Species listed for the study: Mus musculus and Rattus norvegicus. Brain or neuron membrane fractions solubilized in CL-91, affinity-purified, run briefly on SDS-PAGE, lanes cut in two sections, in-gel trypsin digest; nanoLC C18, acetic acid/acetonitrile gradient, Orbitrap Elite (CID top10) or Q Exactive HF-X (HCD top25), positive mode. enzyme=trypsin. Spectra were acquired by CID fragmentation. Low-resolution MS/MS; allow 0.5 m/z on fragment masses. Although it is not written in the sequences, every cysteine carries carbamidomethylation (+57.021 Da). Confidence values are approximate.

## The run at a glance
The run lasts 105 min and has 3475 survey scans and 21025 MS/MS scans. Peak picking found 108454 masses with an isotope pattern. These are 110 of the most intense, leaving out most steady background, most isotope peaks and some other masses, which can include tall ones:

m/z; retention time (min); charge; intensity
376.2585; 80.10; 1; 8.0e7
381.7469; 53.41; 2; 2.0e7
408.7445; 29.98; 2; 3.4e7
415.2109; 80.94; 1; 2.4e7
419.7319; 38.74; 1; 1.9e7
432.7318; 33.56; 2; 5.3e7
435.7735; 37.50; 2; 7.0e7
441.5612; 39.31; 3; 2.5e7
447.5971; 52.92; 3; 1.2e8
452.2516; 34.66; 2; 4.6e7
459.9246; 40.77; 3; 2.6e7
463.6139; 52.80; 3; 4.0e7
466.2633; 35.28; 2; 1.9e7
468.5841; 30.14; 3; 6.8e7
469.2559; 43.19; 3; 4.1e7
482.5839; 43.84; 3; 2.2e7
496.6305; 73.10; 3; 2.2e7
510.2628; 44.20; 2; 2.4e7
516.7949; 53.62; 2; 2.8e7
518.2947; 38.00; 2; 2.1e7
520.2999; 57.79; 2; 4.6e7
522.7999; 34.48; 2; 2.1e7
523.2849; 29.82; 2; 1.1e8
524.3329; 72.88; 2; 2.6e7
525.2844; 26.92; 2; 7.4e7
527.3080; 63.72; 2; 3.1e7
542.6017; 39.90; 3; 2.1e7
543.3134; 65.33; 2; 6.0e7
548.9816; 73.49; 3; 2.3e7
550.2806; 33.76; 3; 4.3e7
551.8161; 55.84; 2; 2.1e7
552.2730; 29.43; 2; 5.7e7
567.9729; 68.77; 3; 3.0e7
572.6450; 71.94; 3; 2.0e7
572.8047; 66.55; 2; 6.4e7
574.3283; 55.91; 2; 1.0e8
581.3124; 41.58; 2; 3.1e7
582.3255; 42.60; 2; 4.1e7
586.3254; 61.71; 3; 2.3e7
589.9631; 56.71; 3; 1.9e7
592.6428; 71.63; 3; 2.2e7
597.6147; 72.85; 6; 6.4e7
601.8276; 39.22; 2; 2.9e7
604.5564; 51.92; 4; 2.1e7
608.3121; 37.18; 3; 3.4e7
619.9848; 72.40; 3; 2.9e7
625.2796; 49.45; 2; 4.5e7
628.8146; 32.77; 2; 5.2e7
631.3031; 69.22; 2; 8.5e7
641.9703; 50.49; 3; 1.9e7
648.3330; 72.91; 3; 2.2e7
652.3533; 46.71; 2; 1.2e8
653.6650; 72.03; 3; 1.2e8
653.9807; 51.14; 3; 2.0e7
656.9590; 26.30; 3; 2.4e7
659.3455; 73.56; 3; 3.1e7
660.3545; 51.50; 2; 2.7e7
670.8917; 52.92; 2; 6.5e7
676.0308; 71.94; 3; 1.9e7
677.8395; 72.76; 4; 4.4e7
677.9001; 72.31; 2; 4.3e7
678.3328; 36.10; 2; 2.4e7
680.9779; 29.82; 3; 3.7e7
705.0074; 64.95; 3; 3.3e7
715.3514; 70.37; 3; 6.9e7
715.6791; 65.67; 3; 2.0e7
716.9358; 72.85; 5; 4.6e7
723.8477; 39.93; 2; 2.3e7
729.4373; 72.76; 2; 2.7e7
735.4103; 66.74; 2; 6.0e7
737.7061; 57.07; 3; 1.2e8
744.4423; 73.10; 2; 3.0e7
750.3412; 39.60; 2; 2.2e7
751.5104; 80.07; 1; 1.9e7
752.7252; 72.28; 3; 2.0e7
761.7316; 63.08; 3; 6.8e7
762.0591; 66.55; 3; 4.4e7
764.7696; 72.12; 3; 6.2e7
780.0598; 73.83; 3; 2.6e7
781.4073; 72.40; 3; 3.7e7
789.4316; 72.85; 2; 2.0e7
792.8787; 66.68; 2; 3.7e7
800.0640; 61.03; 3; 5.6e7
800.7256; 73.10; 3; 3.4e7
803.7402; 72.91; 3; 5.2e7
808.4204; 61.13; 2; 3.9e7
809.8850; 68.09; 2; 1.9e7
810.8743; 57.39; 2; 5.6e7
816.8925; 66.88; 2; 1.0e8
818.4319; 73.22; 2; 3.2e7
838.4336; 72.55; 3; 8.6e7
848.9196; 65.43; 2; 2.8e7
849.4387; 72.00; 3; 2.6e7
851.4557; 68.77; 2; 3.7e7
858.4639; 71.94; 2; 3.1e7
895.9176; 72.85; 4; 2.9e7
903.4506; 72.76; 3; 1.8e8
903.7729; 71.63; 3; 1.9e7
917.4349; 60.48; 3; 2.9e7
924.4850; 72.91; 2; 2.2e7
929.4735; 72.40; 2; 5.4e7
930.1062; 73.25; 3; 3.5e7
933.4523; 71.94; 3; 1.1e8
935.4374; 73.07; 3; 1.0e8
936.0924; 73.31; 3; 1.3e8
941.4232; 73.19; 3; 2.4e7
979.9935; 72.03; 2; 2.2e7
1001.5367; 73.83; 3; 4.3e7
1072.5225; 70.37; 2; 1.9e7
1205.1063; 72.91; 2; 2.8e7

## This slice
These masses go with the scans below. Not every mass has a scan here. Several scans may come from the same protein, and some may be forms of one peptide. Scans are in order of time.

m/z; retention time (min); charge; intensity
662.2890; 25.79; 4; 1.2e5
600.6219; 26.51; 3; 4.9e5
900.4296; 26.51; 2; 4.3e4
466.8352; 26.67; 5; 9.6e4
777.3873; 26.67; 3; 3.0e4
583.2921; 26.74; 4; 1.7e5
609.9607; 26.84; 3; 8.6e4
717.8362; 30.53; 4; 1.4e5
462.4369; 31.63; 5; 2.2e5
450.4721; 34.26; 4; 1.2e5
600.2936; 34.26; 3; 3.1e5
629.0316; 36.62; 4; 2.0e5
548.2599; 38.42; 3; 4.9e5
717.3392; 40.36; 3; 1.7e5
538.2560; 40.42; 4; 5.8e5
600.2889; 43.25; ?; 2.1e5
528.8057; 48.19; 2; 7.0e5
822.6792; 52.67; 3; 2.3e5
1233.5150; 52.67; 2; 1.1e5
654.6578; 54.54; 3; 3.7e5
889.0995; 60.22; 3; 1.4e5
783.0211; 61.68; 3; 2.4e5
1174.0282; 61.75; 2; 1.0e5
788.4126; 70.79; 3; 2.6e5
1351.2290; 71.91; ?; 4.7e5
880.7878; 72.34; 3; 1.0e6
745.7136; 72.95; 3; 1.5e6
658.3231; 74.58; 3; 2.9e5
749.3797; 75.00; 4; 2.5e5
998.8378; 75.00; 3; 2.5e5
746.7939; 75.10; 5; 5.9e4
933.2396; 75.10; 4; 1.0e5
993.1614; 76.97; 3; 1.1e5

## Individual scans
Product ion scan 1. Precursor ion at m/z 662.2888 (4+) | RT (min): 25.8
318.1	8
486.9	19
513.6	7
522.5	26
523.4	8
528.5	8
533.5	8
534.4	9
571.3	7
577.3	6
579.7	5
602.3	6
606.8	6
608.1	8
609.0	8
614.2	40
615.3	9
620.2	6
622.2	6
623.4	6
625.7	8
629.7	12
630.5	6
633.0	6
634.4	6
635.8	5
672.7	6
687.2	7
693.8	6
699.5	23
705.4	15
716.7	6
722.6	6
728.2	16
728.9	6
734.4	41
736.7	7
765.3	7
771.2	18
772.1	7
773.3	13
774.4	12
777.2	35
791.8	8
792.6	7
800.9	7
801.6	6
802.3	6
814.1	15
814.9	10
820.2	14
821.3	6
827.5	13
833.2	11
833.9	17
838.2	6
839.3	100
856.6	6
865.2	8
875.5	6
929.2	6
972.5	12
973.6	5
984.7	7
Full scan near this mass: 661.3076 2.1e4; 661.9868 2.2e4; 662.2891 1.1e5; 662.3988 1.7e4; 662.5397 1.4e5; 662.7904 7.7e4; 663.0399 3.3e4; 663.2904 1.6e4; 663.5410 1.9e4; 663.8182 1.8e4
Ions assigned: b(3) 318.1 | y(8)(2+) 486.9 | y(9)(2+) 522.5 | b(5) or y(14)(3+) 534.4 | y(11)(2+) 608.1 | y(5) 614.2 | y(5) isotope 615.3 | y(18)(3+) 705.4 | y(19)(3+) 734.4 | b(7)-17 773.3 | y(20)(3+) 777.2 | y(21)(3+) 820.2 | y(22)(3+) 839.3 | y(7) 875.5 | y(16)(2+) 929.2 | y(8) 972.5 | y(8) isotope 973.6
Proposed sequence: MGEESQQQQEQKGDAPTCGICHK
Probability correct: 99%
Protein: Regulating synaptic membrane exocytosis protein 2 (Rims2, Q9EQZ7, Mus musculus)

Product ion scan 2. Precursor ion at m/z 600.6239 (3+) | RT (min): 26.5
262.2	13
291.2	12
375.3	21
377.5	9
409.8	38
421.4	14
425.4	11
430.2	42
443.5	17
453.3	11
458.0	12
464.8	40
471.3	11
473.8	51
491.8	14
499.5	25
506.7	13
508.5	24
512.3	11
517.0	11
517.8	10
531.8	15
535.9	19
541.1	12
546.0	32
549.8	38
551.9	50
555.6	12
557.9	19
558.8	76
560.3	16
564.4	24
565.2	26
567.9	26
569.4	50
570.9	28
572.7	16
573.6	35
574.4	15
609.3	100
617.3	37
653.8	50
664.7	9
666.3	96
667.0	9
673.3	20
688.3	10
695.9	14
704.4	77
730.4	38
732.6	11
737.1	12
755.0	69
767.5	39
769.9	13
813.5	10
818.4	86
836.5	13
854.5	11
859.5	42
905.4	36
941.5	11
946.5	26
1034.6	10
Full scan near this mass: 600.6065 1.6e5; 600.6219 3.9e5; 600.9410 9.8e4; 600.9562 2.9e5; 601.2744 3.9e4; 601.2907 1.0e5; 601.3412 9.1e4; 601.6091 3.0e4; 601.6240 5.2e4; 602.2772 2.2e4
Ions assigned: y(2) 262.2 | b(8)-18(2+) 421.4 | y(3) 425.4 | b(8)(2+) 430.2 | y(9)(2+) 471.3 | b(9)(2+) 473.8 | y(4) 512.3 | y(10)(2+) 535.9 | b(11)(2+) 567.9 | y(5) 609.3 | b(6) 617.3 | y(6) 666.3 | b(14)(2+) 688.3 | b(7) 730.4 | y(7) 767.5 | b(15)(2+) 769.9 | b(16)(2+) or y(16)-18(2+) 813.5 | y(8) 854.5 | b(8) 859.5 | y(9) 941.5 | b(9) 946.5
Proposed sequence: RASQSSLESSTGPSYSR
Probability correct: 99%
Protein: Regulating synaptic membrane exocytosis protein 2 (Rims2, Q9EQZ7, Mus musculus)

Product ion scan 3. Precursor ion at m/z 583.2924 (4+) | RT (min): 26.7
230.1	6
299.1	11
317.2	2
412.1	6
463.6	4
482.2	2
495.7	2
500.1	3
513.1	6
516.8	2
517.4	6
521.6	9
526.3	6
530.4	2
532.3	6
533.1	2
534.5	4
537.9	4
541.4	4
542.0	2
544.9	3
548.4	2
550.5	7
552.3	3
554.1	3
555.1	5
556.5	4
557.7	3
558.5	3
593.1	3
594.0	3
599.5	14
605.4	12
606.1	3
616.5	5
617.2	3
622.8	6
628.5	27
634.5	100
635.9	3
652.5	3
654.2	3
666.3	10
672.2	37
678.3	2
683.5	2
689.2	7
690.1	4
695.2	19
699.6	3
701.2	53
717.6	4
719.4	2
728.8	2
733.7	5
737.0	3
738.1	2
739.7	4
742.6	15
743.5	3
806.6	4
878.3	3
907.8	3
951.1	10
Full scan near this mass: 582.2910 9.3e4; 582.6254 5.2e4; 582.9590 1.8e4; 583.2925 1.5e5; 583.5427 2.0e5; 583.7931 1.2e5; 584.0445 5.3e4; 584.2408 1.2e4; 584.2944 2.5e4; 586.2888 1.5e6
Ions assigned: b(2) 230.1 | b(3)-18 299.1 | b(3) 317.2 | b(5) 517.4 | y(16)-18(3+) 599.5 | y(16)(3+) 605.4 | y(17)-18(3+) 628.5 | y(5) or y(11)(2+) 634.5 | y(18)-18(3+) 666.3 | y(18)(3+) 672.2 | y(19)(3+) 701.2 | b(7) 719.4 | y(13)(2+) 742.6 | y(14)(2+) 806.6 | y(17)(2+) 951.1
Proposed sequence: NDSLSSDQSESVRPPPPRPHK
Probability correct: 99%
Protein: Regulating synaptic membrane exocytosis protein 2 (Rims2, Q9EQZ7, Mus musculus)

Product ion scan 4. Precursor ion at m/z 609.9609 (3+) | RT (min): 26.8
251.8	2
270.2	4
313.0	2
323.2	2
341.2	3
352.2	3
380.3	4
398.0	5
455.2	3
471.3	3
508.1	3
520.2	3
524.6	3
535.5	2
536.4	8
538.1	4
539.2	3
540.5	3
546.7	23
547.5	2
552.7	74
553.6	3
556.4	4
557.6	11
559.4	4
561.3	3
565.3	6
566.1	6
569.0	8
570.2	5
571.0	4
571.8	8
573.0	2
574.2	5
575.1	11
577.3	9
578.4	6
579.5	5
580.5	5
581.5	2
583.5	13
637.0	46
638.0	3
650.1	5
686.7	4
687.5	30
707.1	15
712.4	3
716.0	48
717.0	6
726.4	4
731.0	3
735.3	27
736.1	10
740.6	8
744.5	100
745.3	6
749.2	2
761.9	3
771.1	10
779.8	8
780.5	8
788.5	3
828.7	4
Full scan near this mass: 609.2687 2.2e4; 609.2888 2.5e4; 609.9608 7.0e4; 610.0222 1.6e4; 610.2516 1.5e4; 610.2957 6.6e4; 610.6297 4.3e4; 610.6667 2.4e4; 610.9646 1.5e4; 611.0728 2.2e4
Ions assigned: b(3) 270.2 | b(4) 341.2 | b(6) 455.2 | y(12)(2+) 536.4 | y(20)(3+) 552.7 | b(7) 556.4 | y(21)(3+) 571.8 | y(15)(2+) 637.0 | y(16)(2+) 687.5 | y(17)-18(2+) 707.1 | y(17)(2+) 716.0 | y(18)-18(2+) 735.3 | y(18)(2+) 744.5 | y(19)-18(2+) 771.1
Proposed sequence: DGPAGGTGGSGGPGGSLGSR(me)GR
Probability correct: 30%
Protein: SH3 and multiple ankyrin repeat domains protein 1 (Shank1, D3YZU1, Mus musculus), if the peptide is right

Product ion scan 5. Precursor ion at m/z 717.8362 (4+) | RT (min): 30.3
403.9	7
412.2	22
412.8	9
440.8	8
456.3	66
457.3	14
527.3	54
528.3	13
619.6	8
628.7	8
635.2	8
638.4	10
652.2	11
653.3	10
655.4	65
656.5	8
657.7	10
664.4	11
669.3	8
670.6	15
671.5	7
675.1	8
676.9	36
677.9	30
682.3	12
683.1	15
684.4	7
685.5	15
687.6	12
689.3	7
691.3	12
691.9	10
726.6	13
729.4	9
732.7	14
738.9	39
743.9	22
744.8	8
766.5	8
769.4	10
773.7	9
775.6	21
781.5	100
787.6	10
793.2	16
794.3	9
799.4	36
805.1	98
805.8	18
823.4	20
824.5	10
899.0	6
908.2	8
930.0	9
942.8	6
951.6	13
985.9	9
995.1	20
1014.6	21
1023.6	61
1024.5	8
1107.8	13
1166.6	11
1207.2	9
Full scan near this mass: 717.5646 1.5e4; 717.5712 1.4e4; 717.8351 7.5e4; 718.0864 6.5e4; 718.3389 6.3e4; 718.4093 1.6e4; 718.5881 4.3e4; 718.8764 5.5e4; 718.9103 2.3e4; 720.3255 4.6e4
Ions assigned: nothing assigned
Proposed sequence: none found

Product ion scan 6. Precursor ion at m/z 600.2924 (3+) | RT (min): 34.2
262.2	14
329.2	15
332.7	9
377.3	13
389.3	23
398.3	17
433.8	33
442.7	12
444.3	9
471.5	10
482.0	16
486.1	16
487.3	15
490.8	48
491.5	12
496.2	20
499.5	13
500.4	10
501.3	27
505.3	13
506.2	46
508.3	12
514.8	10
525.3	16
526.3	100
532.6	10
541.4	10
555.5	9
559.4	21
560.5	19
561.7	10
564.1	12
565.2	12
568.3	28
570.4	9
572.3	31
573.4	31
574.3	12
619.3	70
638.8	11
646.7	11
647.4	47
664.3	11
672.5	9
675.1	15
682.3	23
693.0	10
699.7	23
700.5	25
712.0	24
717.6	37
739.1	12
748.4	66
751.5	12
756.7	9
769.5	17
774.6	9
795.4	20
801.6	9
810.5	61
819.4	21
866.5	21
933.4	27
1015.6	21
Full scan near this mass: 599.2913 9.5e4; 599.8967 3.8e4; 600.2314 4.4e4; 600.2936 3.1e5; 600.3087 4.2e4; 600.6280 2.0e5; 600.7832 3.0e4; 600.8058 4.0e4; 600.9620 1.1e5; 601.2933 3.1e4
Ions assigned: y(2) 262.2 | y(3) 377.3 | b(7)(2+) 398.3 | b(8)(2+) 433.8 | b(9)(2+) 490.8 | b(4) 496.2 | y(4) 506.2 | b(10)(2+) 526.3 | y(10)(2+) 559.4 | y(5) 619.3 | b(12)(2+) 647.4 | b(6)-18 664.3 | b(6) 682.3 | b(13)(2+) 712.0 | y(6) 748.4 | b(14)(2+) 769.5 | b(7) 795.4 | y(7) 819.4 | b(8) 866.5 | y(8) 933.4
Proposed sequence: RHSDVSLANAELEDSR
Probability correct: 99%
Protein: Regulating synaptic membrane exocytosis protein 2 (Rims2, Q9EQZ7, Mus musculus)

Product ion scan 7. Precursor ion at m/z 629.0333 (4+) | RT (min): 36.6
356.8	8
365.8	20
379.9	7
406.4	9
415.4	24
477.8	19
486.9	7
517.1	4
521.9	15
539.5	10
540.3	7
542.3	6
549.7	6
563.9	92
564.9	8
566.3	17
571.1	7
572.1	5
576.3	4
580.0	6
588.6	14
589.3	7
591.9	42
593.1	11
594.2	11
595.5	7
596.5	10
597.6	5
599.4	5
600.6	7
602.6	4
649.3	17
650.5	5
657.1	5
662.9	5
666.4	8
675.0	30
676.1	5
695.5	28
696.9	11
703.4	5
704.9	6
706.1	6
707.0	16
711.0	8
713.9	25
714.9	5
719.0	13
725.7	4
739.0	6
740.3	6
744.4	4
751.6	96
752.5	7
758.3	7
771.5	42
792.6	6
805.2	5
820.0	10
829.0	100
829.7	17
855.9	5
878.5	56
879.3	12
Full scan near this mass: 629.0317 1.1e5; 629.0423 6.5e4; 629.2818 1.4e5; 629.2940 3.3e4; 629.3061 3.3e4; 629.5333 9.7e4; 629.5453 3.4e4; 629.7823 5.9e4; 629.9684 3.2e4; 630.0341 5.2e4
Ions assigned: b(10)(3+) 406.4 | y(9)(2+) 591.9 | y(4) 596.5 | y(4) isotope 597.6 | y(10)(2+) 649.3 | b(12)-18(2+) 707.0 | y(11)(2+) 713.9 | b(6) 758.3 | y(12)(2+) 771.5 | y(13)-18(2+) 820.0 | y(13)(2+) 829.0 | y(14)(2+) 878.5
Proposed sequence: HSKEYIVDDEDVESRDEYER
Probability correct: 99%
Protein: Regulating synaptic membrane exocytosis protein 2 (Rims2, Q9EQZ7, Mus musculus)

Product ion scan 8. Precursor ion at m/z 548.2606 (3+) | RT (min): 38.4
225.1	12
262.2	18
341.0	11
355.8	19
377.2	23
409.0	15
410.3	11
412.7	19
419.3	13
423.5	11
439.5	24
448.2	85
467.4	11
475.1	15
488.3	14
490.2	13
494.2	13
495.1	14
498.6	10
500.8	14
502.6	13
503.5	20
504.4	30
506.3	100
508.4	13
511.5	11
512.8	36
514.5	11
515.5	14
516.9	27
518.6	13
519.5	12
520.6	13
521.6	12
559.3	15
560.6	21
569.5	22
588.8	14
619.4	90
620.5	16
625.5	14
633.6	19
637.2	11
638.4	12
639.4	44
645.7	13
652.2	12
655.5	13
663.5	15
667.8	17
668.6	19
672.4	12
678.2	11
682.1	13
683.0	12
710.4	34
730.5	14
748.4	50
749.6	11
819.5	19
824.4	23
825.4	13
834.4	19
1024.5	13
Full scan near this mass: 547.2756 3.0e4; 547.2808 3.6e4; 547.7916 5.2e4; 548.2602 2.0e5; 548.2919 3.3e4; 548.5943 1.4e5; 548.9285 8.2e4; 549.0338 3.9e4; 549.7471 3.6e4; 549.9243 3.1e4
Relative to scan 6, the neutral mass is about 156.10 Da lighter. Recurring here: scan 6's y(2), y(3), y(4), y(5), y(6), y(7) and y(10)(2+). Shifted by that mass, divided by the ion's charge: scan 6's b(7) to 639.4 (b(6) here), b(8) to 710.4 (b(7) here), b(8)(2+) to 355.8 (b(7)(2+) here), b(9)(2+) to 412.7 (b(8)(2+) here), b(10)(2+) to 448.2 (b(9)(2+) here).
Ions assigned: b(2) 225.1 | y(2) 262.2 | b(7)(2+) 355.8 | y(3) 377.2 | y(7)(2+) 410.3 | b(8)(2+) 412.7 | b(9)(2+) 448.2 | y(8)(2+) 467.4 | y(4) 506.3 | b(10)(2+) 512.8 | y(10)(2+) 559.3 | b(11)(2+) 569.5 | y(5) 619.4 | y(5) isotope 620.5 | b(6) 639.4 | b(7) 710.4 | y(6) 748.4 | y(6) isotope 749.6 | y(7) 819.5 | b(8) 824.4 | b(8) isotope 825.4 | b(10) 1024.5
Proposed sequence: HSDVSLANAELEDSR
Probability correct: 99%
Protein: Regulating synaptic membrane exocytosis protein 2 (Rims2, Q9EQZ7, Mus musculus)

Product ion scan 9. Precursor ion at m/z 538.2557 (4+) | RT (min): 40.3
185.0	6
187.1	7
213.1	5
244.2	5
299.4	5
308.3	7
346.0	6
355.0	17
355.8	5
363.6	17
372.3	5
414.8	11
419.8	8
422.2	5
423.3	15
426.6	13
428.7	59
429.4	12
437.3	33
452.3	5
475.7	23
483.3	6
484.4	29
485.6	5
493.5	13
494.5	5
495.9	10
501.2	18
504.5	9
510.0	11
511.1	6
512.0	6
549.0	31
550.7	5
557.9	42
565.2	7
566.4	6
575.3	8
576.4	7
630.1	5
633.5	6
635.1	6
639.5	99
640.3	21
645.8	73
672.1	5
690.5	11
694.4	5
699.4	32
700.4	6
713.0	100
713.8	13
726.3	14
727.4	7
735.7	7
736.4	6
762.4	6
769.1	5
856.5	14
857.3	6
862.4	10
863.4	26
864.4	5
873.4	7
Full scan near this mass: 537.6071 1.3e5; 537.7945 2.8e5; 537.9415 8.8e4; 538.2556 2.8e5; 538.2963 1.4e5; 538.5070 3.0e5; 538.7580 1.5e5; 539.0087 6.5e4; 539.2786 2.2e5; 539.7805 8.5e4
Ions assigned: b(6)(2+) 363.6 | y(10)(3+) 426.6 | y(7)(2+) 428.7 | b(7)(2+) 437.3 | y(3) 452.3 | y(11)(3+) 475.7 | b(4)-18 483.3 | y(8)(2+) 493.5 | b(4) 501.2 | y(9)-18(2+) 549.0 | y(9)(2+) 557.9 | y(4) 565.2 | y(10)(2+) 639.5 | y(15)(3+) 645.8 | y(11)(2+) 713.0 | b(6) 726.3 | b(6) isotope 727.4 | y(7) 856.5 | y(7) isotope 857.3 | b(7) 873.4
Proposed sequence: SQREPQFYEEPGHLNYR
Probability correct: 99%
Protein: Regulating synaptic membrane exocytosis protein 2 (Rims2, Q9EQZ7, Mus musculus)

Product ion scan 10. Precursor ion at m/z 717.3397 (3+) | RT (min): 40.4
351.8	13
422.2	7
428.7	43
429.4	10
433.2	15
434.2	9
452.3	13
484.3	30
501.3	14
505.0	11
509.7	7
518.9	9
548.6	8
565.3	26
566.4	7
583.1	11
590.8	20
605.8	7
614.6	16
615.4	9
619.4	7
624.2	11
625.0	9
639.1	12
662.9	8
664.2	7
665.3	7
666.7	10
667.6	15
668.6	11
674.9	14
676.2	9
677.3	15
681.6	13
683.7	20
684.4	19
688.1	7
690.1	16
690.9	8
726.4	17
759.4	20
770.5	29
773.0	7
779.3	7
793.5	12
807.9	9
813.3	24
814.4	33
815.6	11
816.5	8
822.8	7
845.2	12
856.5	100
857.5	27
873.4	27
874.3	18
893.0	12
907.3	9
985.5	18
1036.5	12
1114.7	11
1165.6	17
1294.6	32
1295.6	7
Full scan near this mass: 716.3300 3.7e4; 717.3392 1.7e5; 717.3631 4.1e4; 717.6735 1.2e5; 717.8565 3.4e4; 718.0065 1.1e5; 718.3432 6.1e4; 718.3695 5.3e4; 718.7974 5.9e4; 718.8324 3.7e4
Same neutral mass as scan 9, at another charge and at about the same time. The peaks in common include that scan's b(4), b(6), b(7), y(3), y(4), y(7) and y(7)(2+).
Ions assigned: y(5)(2+) 351.8 | y(7)(2+) 428.7 | y(3) 452.3 | y(8)-18(2+) or b(4)-17 484.3 | b(4) 501.3 | b(8)-18(2+) 509.7 | b(8)(2+) 518.9 | y(4) 565.3 | y(4) isotope 566.4 | b(6) 726.4 | y(6) 759.4 | b(13)(2+) 793.5 | y(7) 856.5 | y(7) isotope 857.5 | b(7) 873.4 | b(7) isotope 874.3 | b(15)(2+) 907.3 | y(8) 985.5 | b(8) 1036.5 | y(9) 1114.7 | b(9) 1165.6 | b(10) 1294.6 | b(10) isotope 1295.6
Proposed sequence: SQREPQFYEEPGHLNYR
Probability correct: 99%
Protein: Regulating synaptic membrane exocytosis protein 2 (Rims2, Q9EQZ7, Mus musculus)

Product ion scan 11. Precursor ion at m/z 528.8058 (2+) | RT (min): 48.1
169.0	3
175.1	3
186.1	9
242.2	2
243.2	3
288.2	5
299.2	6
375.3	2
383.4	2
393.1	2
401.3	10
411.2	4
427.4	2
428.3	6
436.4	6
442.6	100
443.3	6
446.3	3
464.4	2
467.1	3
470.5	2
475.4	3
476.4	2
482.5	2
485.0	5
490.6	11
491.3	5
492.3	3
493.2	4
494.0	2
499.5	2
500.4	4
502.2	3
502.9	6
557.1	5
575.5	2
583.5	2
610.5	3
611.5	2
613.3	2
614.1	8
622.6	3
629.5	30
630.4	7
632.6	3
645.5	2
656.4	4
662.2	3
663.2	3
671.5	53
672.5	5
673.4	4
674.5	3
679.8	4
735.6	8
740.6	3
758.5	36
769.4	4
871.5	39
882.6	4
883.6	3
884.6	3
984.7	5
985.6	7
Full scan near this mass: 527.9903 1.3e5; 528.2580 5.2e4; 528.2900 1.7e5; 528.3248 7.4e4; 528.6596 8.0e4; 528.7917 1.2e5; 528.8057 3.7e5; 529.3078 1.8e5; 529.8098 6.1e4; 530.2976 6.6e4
Ions assigned: b(2)-17 169.0 | y(1) 175.1 | b(2) 186.1 | y(2) 288.2 | b(3) 299.2 | y(3)-18 383.4 | y(3) 401.3 | b(4)-17 411.2 | b(4) 428.3 | y(5) 629.5 | y(5) isotope 630.4 | b(6) 656.4 | y(6) 758.5 | b(7) 769.4 | y(7) 871.5 | b(8) 882.6 | b(8) isotope 883.6
Proposed sequence: GQLEVEIIR
Probability correct: 98%
Protein: Regulating synaptic membrane exocytosis protein 2 (Rims2, Q9EQZ7, Mus musculus)

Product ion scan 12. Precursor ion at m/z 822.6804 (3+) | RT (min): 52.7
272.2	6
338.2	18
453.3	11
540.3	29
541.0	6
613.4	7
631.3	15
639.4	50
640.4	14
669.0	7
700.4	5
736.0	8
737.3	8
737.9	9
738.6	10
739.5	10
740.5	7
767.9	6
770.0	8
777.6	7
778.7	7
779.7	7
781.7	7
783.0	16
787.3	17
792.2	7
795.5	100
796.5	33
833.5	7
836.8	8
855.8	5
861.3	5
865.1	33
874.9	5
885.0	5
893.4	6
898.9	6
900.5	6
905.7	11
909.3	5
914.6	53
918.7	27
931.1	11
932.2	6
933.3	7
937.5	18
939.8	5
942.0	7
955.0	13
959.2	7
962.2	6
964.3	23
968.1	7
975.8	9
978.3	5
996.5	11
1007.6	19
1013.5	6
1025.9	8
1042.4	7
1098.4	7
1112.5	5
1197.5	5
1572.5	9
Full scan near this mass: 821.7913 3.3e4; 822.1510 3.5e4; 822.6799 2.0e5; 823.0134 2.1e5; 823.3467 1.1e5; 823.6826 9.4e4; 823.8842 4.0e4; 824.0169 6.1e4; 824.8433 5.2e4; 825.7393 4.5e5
Ions assigned: y(2) 338.2 | y(3) 453.3 | y(4) 540.3 | b(6)-18 613.4 | b(6) 631.3 | y(5) 639.4 | y(5) isotope 640.4 | b(7)-18 700.4 | y(13)(2+) 736.0 | y(6) 738.6 | y(7) 795.5 | y(7) isotope 796.5 | b(8) 833.5 | b(16)(2+) 865.1 | y(15)(2+) 874.9 | b(17)-18(2+) 905.7 | b(17)(2+) 914.6 | y(16)(2+) 918.7 | b(18)-18(2+) 955.0 | b(18)(2+) 964.3 | y(17)(2+) 968.1 | b(9) 996.5 | b(19)(2+) 1007.6 | b(14) 1572.5
Proposed sequence: ISDSEVSDYDCEDGVGVVSDYR
Probability correct: 99%
Protein: Regulating synaptic membrane exocytosis protein 2 (Rims2, Q9EQZ7, Mus musculus)

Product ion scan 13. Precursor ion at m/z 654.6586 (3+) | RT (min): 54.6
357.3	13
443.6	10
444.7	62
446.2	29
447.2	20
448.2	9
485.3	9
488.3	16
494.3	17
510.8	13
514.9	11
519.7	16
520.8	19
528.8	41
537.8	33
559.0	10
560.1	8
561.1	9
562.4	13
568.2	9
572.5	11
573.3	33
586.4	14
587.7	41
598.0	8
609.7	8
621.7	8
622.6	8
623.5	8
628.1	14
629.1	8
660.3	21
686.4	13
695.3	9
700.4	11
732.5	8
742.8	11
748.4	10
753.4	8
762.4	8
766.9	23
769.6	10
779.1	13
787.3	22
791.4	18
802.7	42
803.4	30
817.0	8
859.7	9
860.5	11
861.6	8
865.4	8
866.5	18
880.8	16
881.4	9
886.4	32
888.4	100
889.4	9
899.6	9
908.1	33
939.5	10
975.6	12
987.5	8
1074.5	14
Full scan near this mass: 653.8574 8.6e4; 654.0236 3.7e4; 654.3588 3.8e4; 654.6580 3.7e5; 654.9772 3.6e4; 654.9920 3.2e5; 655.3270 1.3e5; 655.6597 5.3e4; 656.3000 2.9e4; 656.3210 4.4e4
Ions assigned: y(8)(2+) 444.7 | y(9)(2+) 488.3 | b(9)(2+) 494.3 | b(10)-18(2+) 528.8 | b(10)(2+) 537.8 | y(5) 573.3 | b(11)(2+) 586.4 | y(6) 660.3 | b(13)-18(2+) 686.4 | b(13)(2+) 695.3 | b(6) 700.4 | b(7) 787.3 | y(7) 791.4 | b(8) 886.4 | y(8) 888.4 | y(8) isotope 889.4 | b(9) 987.5 | b(10) 1074.5
Proposed sequence: MDRPSISVTSPMSPGMLR
Probability correct: 99%
Protein: Regulating synaptic membrane exocytosis protein 2 (Rims2, Q9EQZ7, Mus musculus)

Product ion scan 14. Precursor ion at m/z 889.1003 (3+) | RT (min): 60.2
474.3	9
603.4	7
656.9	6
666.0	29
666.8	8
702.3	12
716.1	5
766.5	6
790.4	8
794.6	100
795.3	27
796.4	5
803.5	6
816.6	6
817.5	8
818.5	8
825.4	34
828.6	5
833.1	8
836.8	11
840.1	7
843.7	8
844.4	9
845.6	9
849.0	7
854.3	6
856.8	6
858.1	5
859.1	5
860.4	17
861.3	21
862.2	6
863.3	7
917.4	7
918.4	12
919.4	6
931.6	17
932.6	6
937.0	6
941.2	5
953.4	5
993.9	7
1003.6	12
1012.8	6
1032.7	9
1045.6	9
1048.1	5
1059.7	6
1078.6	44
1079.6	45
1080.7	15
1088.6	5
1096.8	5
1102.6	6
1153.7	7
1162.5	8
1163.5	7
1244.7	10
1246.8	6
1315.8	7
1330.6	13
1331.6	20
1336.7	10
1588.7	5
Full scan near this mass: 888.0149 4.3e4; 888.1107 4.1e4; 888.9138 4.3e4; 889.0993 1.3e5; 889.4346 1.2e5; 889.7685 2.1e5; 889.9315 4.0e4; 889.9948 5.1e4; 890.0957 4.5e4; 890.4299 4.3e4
Ions assigned: y(4) 474.3 | y(5) 603.4 | y(12)(2+) 666.0 | y(6) 702.3 | y(14)(2+) 794.6 | y(7) 817.5 | b(8) 818.5 | b(9) 931.6 | b(9) isotope 932.6 | b(10) 1078.6 | y(10) 1162.5 | y(10) isotope 1163.5 | y(12) 1330.6
Proposed sequence: GALHPQTILFPCPACQGDVELGER
Probability correct: 90%
Protein: Tripartite motif-containing protein 46 (Trim46, Q7TNM2, Mus musculus)

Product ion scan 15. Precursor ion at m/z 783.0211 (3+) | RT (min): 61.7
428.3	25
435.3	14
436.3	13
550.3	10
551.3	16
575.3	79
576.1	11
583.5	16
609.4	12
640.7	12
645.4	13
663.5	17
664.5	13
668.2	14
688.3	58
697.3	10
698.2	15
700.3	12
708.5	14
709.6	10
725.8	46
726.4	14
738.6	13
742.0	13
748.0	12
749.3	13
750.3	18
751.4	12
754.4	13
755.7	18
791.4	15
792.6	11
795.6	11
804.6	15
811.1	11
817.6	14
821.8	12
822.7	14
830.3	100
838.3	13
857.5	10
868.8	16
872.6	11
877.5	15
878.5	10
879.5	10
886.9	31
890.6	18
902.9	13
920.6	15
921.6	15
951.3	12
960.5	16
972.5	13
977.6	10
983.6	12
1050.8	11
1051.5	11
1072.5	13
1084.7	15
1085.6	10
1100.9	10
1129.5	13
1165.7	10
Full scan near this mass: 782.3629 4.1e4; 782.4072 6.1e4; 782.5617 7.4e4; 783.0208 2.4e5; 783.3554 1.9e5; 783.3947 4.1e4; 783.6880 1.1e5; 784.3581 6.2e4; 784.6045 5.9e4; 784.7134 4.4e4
Ions assigned: y(4) 428.3 | y(5) 575.3 | y(5) isotope 576.1 | y(6) or b(13)(2+) 688.3 | b(16)(2+) 830.3 | b(17)(2+) 886.9 | b(18)(2+) 960.5 | y(9) 972.5 | b(10) 1072.5
Proposed sequence: ESTDGSMNSYSSEGNLIFPGVR
Probability correct: 90%
Protein: Regulating synaptic membrane exocytosis protein 2 (Rims2, Q9EQZ7, Mus musculus)

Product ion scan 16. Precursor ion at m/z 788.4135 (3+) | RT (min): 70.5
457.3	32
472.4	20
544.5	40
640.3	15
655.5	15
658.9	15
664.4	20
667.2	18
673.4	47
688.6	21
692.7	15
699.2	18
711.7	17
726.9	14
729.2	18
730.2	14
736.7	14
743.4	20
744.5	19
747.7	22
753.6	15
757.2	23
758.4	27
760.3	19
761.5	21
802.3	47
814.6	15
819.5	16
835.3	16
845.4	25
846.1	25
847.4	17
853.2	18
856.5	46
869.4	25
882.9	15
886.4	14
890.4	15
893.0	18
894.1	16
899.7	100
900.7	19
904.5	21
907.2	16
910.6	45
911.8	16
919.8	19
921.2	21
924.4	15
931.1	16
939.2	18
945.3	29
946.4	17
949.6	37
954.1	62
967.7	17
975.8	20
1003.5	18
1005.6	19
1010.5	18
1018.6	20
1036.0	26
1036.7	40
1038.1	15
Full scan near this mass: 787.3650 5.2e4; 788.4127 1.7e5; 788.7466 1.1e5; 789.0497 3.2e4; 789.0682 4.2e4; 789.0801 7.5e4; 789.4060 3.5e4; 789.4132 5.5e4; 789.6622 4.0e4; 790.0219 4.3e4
Ions assigned: y(4) 457.3 | b(4) 472.4 | y(5) 544.5 | b(11)(2+) or b(6)-18 664.4 | y(6) 673.4 | y(7) 802.3 | b(15)(2+) 910.6 | y(8) 949.6 | b(16)(2+) 954.1 | y(9) 1036.7
Proposed sequence: KTLEPLYQQLLSFEESPQGR
Probability correct: 90%
Protein: Regulating synaptic membrane exocytosis protein 2 (Rims2, Q9EQZ7, Mus musculus)

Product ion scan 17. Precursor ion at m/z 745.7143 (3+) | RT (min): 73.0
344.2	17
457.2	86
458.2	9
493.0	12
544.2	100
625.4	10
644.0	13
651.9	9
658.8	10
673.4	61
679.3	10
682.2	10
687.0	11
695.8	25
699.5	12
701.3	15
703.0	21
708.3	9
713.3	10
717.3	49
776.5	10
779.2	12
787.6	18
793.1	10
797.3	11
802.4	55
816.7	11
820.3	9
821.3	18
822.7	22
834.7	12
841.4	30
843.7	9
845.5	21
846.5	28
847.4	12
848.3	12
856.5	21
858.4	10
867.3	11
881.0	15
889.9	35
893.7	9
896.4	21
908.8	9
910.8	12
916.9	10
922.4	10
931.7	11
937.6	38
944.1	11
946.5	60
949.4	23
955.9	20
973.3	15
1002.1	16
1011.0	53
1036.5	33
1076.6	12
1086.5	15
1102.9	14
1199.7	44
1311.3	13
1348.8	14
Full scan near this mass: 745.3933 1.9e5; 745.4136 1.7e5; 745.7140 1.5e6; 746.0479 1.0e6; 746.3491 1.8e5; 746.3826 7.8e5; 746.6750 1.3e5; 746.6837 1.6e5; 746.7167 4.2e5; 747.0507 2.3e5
Relative to scan 16, this peptide measures about 128.10 Da lighter. The peaks in common include scan 16's y(4), y(6), y(7), y(8) and y(9). Moved by the same mass, divided by the ion's charge: that scan's b(4) to 344.2 (b(3) here), b(15)(2+) to 846.5 (b(14)(2+) here), b(16)(2+) to 889.9 (b(15)(2+) here).
Ions assigned: b(3) 344.2 | y(4) 457.2 | y(4) isotope 458.2 | y(5) or b(9)(2+) 544.2 | b(11)(2+) 644.0 | y(6) 673.4 | y(12)-18(2+) 687.0 | y(12)(2+) 695.8 | b(6) or b(12)(2+) 717.3 | y(7) 802.4 | y(14)(2+) 841.4 | b(7) 845.5 | b(14)(2+) 846.5 | b(15)-18(2+) 881.0 | b(15)(2+) 889.9 | y(16)-18(2+) 937.6 | y(16)(2+) 946.5 | y(8) 949.4 | y(17)(2+) 1011.0 | y(9) 1036.5 | b(9) 1086.5 | b(10) 1199.7
Proposed sequence: TLEPLYQQLLSFEESPQGR
Probability correct: 99%
Protein: Regulating synaptic membrane exocytosis protein 2 (Rims2, Q9EQZ7, Mus musculus)

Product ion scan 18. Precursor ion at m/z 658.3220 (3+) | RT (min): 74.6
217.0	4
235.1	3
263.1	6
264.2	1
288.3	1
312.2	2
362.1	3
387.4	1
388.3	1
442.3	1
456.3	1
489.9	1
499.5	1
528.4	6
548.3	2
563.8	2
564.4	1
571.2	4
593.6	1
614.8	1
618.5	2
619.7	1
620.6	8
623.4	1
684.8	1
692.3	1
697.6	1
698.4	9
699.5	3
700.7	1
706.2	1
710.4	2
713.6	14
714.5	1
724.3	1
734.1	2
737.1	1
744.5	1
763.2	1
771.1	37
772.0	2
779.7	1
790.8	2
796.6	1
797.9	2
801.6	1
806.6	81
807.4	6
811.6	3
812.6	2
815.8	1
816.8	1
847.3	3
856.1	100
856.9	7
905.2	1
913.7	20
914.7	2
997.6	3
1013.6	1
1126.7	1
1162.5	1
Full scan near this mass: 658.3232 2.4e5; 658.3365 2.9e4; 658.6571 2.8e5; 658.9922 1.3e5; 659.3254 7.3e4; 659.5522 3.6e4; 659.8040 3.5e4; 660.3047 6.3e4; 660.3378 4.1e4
Ions assigned: a(2) 235.1 | b(2) 263.1 | y(2) 312.2 | b(3) 362.1 | y(4) 528.4 | y(14)(3+) 571.2 | y(10)(2+) 620.6 | y(6) 698.4 | y(6) isotope 699.5 | y(11)(2+) 713.6 | y(12)(2+) 771.1 | y(13)(2+) 806.6 | y(7) 811.6 | y(14)(2+) 856.1 | y(15)(2+) 913.7 | y(8) 997.6
Proposed sequence: FDVADWLEWLGLSEHR
Probability correct: 99%
Protein: SH3 and multiple ankyrin repeat domains protein 1 (Shank1, D3YZU1, Mus musculus)

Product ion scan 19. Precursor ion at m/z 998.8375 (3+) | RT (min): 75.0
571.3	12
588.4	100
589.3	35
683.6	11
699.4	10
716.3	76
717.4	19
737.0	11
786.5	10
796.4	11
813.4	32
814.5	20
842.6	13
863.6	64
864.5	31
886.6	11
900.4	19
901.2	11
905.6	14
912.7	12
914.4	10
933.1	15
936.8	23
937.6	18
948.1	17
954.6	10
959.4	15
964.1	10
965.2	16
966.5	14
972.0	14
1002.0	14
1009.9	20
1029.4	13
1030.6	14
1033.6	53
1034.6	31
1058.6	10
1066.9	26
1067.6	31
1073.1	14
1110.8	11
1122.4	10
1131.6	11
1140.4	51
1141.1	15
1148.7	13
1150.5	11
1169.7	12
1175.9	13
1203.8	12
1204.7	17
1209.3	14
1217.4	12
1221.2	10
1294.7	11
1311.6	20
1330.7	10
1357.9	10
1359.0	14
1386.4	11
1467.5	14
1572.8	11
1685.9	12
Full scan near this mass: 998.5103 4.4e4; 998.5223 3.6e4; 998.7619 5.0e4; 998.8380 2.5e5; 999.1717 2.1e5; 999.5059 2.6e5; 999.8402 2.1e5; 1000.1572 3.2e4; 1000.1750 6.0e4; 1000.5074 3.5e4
Ions assigned: y(6)-17 571.3 | y(6) 588.4 | y(6) isotope 589.3 | y(7)-17 699.4 | y(7) 716.3 | y(7) isotope 717.4 | b(13)(2+) 737.0 | b(14)(2+) 786.5 | b(7)-17 796.4 | b(7) 813.4 | b(7) isotope 814.5 | y(8) 863.6 | y(8) isotope 864.5 | b(8) or b(16)(2+) 900.4 | y(9)-17 959.4 | b(18)(2+) 1009.9 | b(9) 1029.4 | y(10) 1033.6 | y(10) isotope 1034.6 | b(19)(2+) 1066.9 | b(20)(2+) 1140.4
Proposed sequence: QQVLCALSESLQDVLNYGLFQPATSGR
Probability correct: 90%
Protein: SH3 and multiple ankyrin repeat domains protein 1 (Shank1, D3YZU1, Mus musculus)

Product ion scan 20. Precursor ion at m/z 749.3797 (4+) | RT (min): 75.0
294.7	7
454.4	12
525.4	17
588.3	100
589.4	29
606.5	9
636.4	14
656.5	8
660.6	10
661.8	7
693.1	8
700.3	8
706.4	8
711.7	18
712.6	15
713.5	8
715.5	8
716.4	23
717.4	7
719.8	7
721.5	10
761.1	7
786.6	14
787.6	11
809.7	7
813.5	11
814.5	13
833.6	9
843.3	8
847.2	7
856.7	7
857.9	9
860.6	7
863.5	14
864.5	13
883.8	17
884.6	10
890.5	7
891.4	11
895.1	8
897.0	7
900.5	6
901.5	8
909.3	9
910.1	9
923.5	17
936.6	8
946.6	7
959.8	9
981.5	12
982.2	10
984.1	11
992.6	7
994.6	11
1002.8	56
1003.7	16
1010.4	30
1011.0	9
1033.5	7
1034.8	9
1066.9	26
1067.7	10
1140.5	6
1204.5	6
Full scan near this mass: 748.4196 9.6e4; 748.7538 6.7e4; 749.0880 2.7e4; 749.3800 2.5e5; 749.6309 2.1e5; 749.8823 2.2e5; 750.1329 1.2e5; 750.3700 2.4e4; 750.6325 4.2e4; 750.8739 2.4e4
Same neutral mass as scan 19, at another charge and at about the same time. Shared peaks include that scan's b(7), b(14)(2+), b(18)(2+), b(19)(2+), y(6), y(7), y(8) and y(10).
Ions assigned: y(6)(2+) 294.7 | y(6) 588.3 | y(6) isotope 589.4 | b(6) 700.3 | y(7) 716.4 | y(7) isotope 717.4 | b(14)(2+) 786.6 | b(7) 813.5 | y(8) 863.5 | y(16)(2+) 883.8 | b(8) 900.5 | b(17)(2+) 981.5 | b(18)(2+) 1010.4 | y(10) 1033.5 | b(19)(2+) 1066.9
Proposed sequence: QQVLCALSESLQDVLNYGLFQPATSGR
Probability correct: 90%
Protein: SH3 and multiple ankyrin repeat domains protein 1 (Shank1, D3YZU1, Mus musculus)

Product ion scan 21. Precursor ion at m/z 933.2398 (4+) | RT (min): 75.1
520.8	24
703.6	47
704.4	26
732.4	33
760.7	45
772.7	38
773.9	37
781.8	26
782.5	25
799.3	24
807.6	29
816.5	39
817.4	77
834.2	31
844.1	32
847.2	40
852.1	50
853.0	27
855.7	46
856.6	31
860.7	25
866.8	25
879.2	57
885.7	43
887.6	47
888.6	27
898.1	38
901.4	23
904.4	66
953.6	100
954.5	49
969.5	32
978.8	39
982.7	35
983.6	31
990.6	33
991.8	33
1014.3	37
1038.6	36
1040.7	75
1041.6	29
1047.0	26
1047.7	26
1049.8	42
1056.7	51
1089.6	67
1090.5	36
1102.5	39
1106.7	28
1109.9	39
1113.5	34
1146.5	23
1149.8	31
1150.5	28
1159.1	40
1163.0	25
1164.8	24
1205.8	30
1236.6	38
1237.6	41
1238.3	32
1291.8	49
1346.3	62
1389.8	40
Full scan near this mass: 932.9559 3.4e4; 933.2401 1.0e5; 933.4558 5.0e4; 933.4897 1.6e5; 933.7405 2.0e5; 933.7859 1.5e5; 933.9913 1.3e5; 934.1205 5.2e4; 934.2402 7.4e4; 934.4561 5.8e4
Ions assigned: y(12)(2+) 520.8 | b(13)(2+) 760.7 | y(9)-17 782.5 | b(7) 807.6 | y(19)(2+) 879.2 | y(11) 953.6 | y(11) isotope 954.5 | y(21)(2+) 978.8 | y(22)(2+) 1014.3 | y(12) 1040.7 | y(12) isotope 1041.6 | y(23)(2+) or b(9) 1049.8 | b(20)(2+) 1102.5 | b(21)(2+) 1159.1 | y(25)(2+) 1163.0
Proposed sequence: TVYQMALNKLDEILAAAQQTISASESPGPGGLASLGK
Probability correct: 90%
Protein: SH3 and multiple ankyrin repeat domains protein 1 (Shank1, D3YZU1, Mus musculus)

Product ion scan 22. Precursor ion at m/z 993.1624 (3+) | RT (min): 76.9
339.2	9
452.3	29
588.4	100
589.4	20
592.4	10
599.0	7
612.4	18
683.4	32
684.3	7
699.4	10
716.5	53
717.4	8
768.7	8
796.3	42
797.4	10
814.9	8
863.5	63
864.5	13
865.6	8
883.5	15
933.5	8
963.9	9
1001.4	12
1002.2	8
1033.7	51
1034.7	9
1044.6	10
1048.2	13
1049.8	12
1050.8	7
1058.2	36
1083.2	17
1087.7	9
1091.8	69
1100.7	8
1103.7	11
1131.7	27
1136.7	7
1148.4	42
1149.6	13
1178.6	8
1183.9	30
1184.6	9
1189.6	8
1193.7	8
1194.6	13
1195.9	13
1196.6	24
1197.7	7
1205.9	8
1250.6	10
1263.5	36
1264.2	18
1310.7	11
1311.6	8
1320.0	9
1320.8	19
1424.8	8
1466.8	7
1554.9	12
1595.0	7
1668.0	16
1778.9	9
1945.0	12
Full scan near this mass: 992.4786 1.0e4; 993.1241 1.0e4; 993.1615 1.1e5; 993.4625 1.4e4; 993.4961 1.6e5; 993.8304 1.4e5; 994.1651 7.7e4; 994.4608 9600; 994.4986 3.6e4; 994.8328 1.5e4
Compared with scan 20, the neutral mass is about 17.02 Da lighter. Recurring here: that scan's y(6), y(7), y(8) and y(10). Shifted by that mass, divided by the ion's charge: scan 20's b(6) to 683.4, b(7) to 796.3, b(18)(2+) to 1001.4, b(19)(2+) to 1058.2.
Ions assigned: b(3) 339.2 | b(4) 452.3 | y(6) 588.4 | y(6) isotope 589.4 | y(11)(2+) 599.0 | b(5) 612.4 | b(6) 683.4 | b(6) isotope 684.3 | y(7)-17 699.4 | y(7) 716.5 | y(7) isotope 717.4 | b(7) 796.3 | b(7) isotope 797.4 | y(8) 863.5 | y(8) isotope 864.5 | b(8) or y(16)(2+) 883.5 | b(18)(2+) 1001.4 | y(10) 1033.7 | y(10) isotope 1034.7 | y(19)(2+) 1048.2 | b(19)(2+) 1058.2 | y(20)(2+) 1091.8 | b(20)(2+) 1131.7 | y(21)(2+) 1148.4 | y(11)-18 1178.6 | y(22)(2+) 1183.9 | b(11)-18 1194.6 | b(21)(2+) 1195.9 | y(11) 1196.6 | y(11) isotope 1197.7 | y(23)(2+) 1263.5 | y(12) 1310.7 | y(12) isotope 1311.6 | y(26)-18(2+) 1424.8 | b(14) 1554.9 | b(15) 1668.0 | b(17) 1945.0
Proposed sequence: (pyro)-QQVLCALSESLQDVLNYGLFQPATSGR
Probability correct: 99%
Protein: SH3 and multiple ankyrin repeat domains protein 1 (Shank1, D3YZU1, Mus musculus)

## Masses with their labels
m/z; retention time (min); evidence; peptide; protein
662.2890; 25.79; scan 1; MGEESQQQQEQKGDAPTCGICHK; Rims2
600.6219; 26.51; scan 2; RASQSSLESSTGPSYSR; Rims2
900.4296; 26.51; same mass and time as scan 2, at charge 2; RASQSSLESSTGPSYSR; Rims2
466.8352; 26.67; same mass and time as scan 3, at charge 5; NDSLSSDQSESVRPPPPRPHK; Rims2
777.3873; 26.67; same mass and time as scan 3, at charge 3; NDSLSSDQSESVRPPPPRPHK; Rims2
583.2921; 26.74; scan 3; NDSLSSDQSESVRPPPPRPHK; Rims2
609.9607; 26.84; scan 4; DGPAGGTGGSGGPGGSLGSR(me)GR (only a guess); Shank1, if the peptide is right
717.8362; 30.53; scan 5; unassigned; -
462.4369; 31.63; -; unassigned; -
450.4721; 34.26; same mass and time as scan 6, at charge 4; RHSDVSLANAELEDSR; Rims2
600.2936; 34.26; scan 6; RHSDVSLANAELEDSR; Rims2
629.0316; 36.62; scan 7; HSKEYIVDDEDVESRDEYER; Rims2
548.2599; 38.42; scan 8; HSDVSLANAELEDSR; Rims2
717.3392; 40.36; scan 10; SQREPQFYEEPGHLNYR; Rims2
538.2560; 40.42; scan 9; SQREPQFYEEPGHLNYR; Rims2
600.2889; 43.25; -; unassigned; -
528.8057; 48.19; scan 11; GQLEVEIIR; Rims2
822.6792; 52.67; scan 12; ISDSEVSDYDCEDGVGVVSDYR; Rims2
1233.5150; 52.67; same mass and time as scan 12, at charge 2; ISDSEVSDYDCEDGVGVVSDYR; Rims2
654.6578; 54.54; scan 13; MDRPSISVTSPMSPGMLR; Rims2
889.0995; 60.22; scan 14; GALHPQTILFPCPACQGDVELGER; Trim46
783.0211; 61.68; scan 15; ESTDGSMNSYSSEGNLIFPGVR; Rims2
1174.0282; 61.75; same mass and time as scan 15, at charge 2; ESTDGSMNSYSSEGNLIFPGVR; Rims2
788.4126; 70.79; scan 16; KTLEPLYQQLLSFEESPQGR; Rims2
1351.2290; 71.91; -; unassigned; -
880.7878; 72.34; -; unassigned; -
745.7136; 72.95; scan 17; TLEPLYQQLLSFEESPQGR; Rims2
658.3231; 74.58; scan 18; FDVADWLEWLGLSEHR; Shank1
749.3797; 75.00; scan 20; QQVLCALSESLQDVLNYGLFQPATSGR; Shank1
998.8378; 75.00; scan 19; QQVLCALSESLQDVLNYGLFQPATSGR; Shank1
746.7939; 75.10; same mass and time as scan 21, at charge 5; TVYQMALNKLDEILAAAQQTISASESPGPGGLASLGK; Shank1
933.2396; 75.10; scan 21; TVYQMALNKLDEILAAAQQTISASESPGPGGLASLGK; Shank1
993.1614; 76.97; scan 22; (pyro)-QQVLCALSESLQDVLNYGLFQPATSGR; Shank1

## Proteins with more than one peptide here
- Scans 1, 2, 3, 6, 7, 8, 9, 10, 11, 12, 13, 15, 16 and 17: 13 peptides of Regulating synaptic membrane exocytosis protein 2 (Rims2, Q9EQZ7, Mus musculus). These scans cover residues 115-137, 318-334, 343-362, 407-422, 520-540, 791-808, 976-997, 1326-1347, 1389-1397, 1436-1455 and 1513-1529 of its 1530 residues.
- Scans 18, 19, 20, 21 and 22: 3 peptides of SH3 and multiple ankyrin repeat domains protein 1 (Shank1, D3YZU1, Mus musculus). These scans cover residues 101-127, 821-857 and 2107-2122 of its 2167 residues. Scan 4 may belong here too.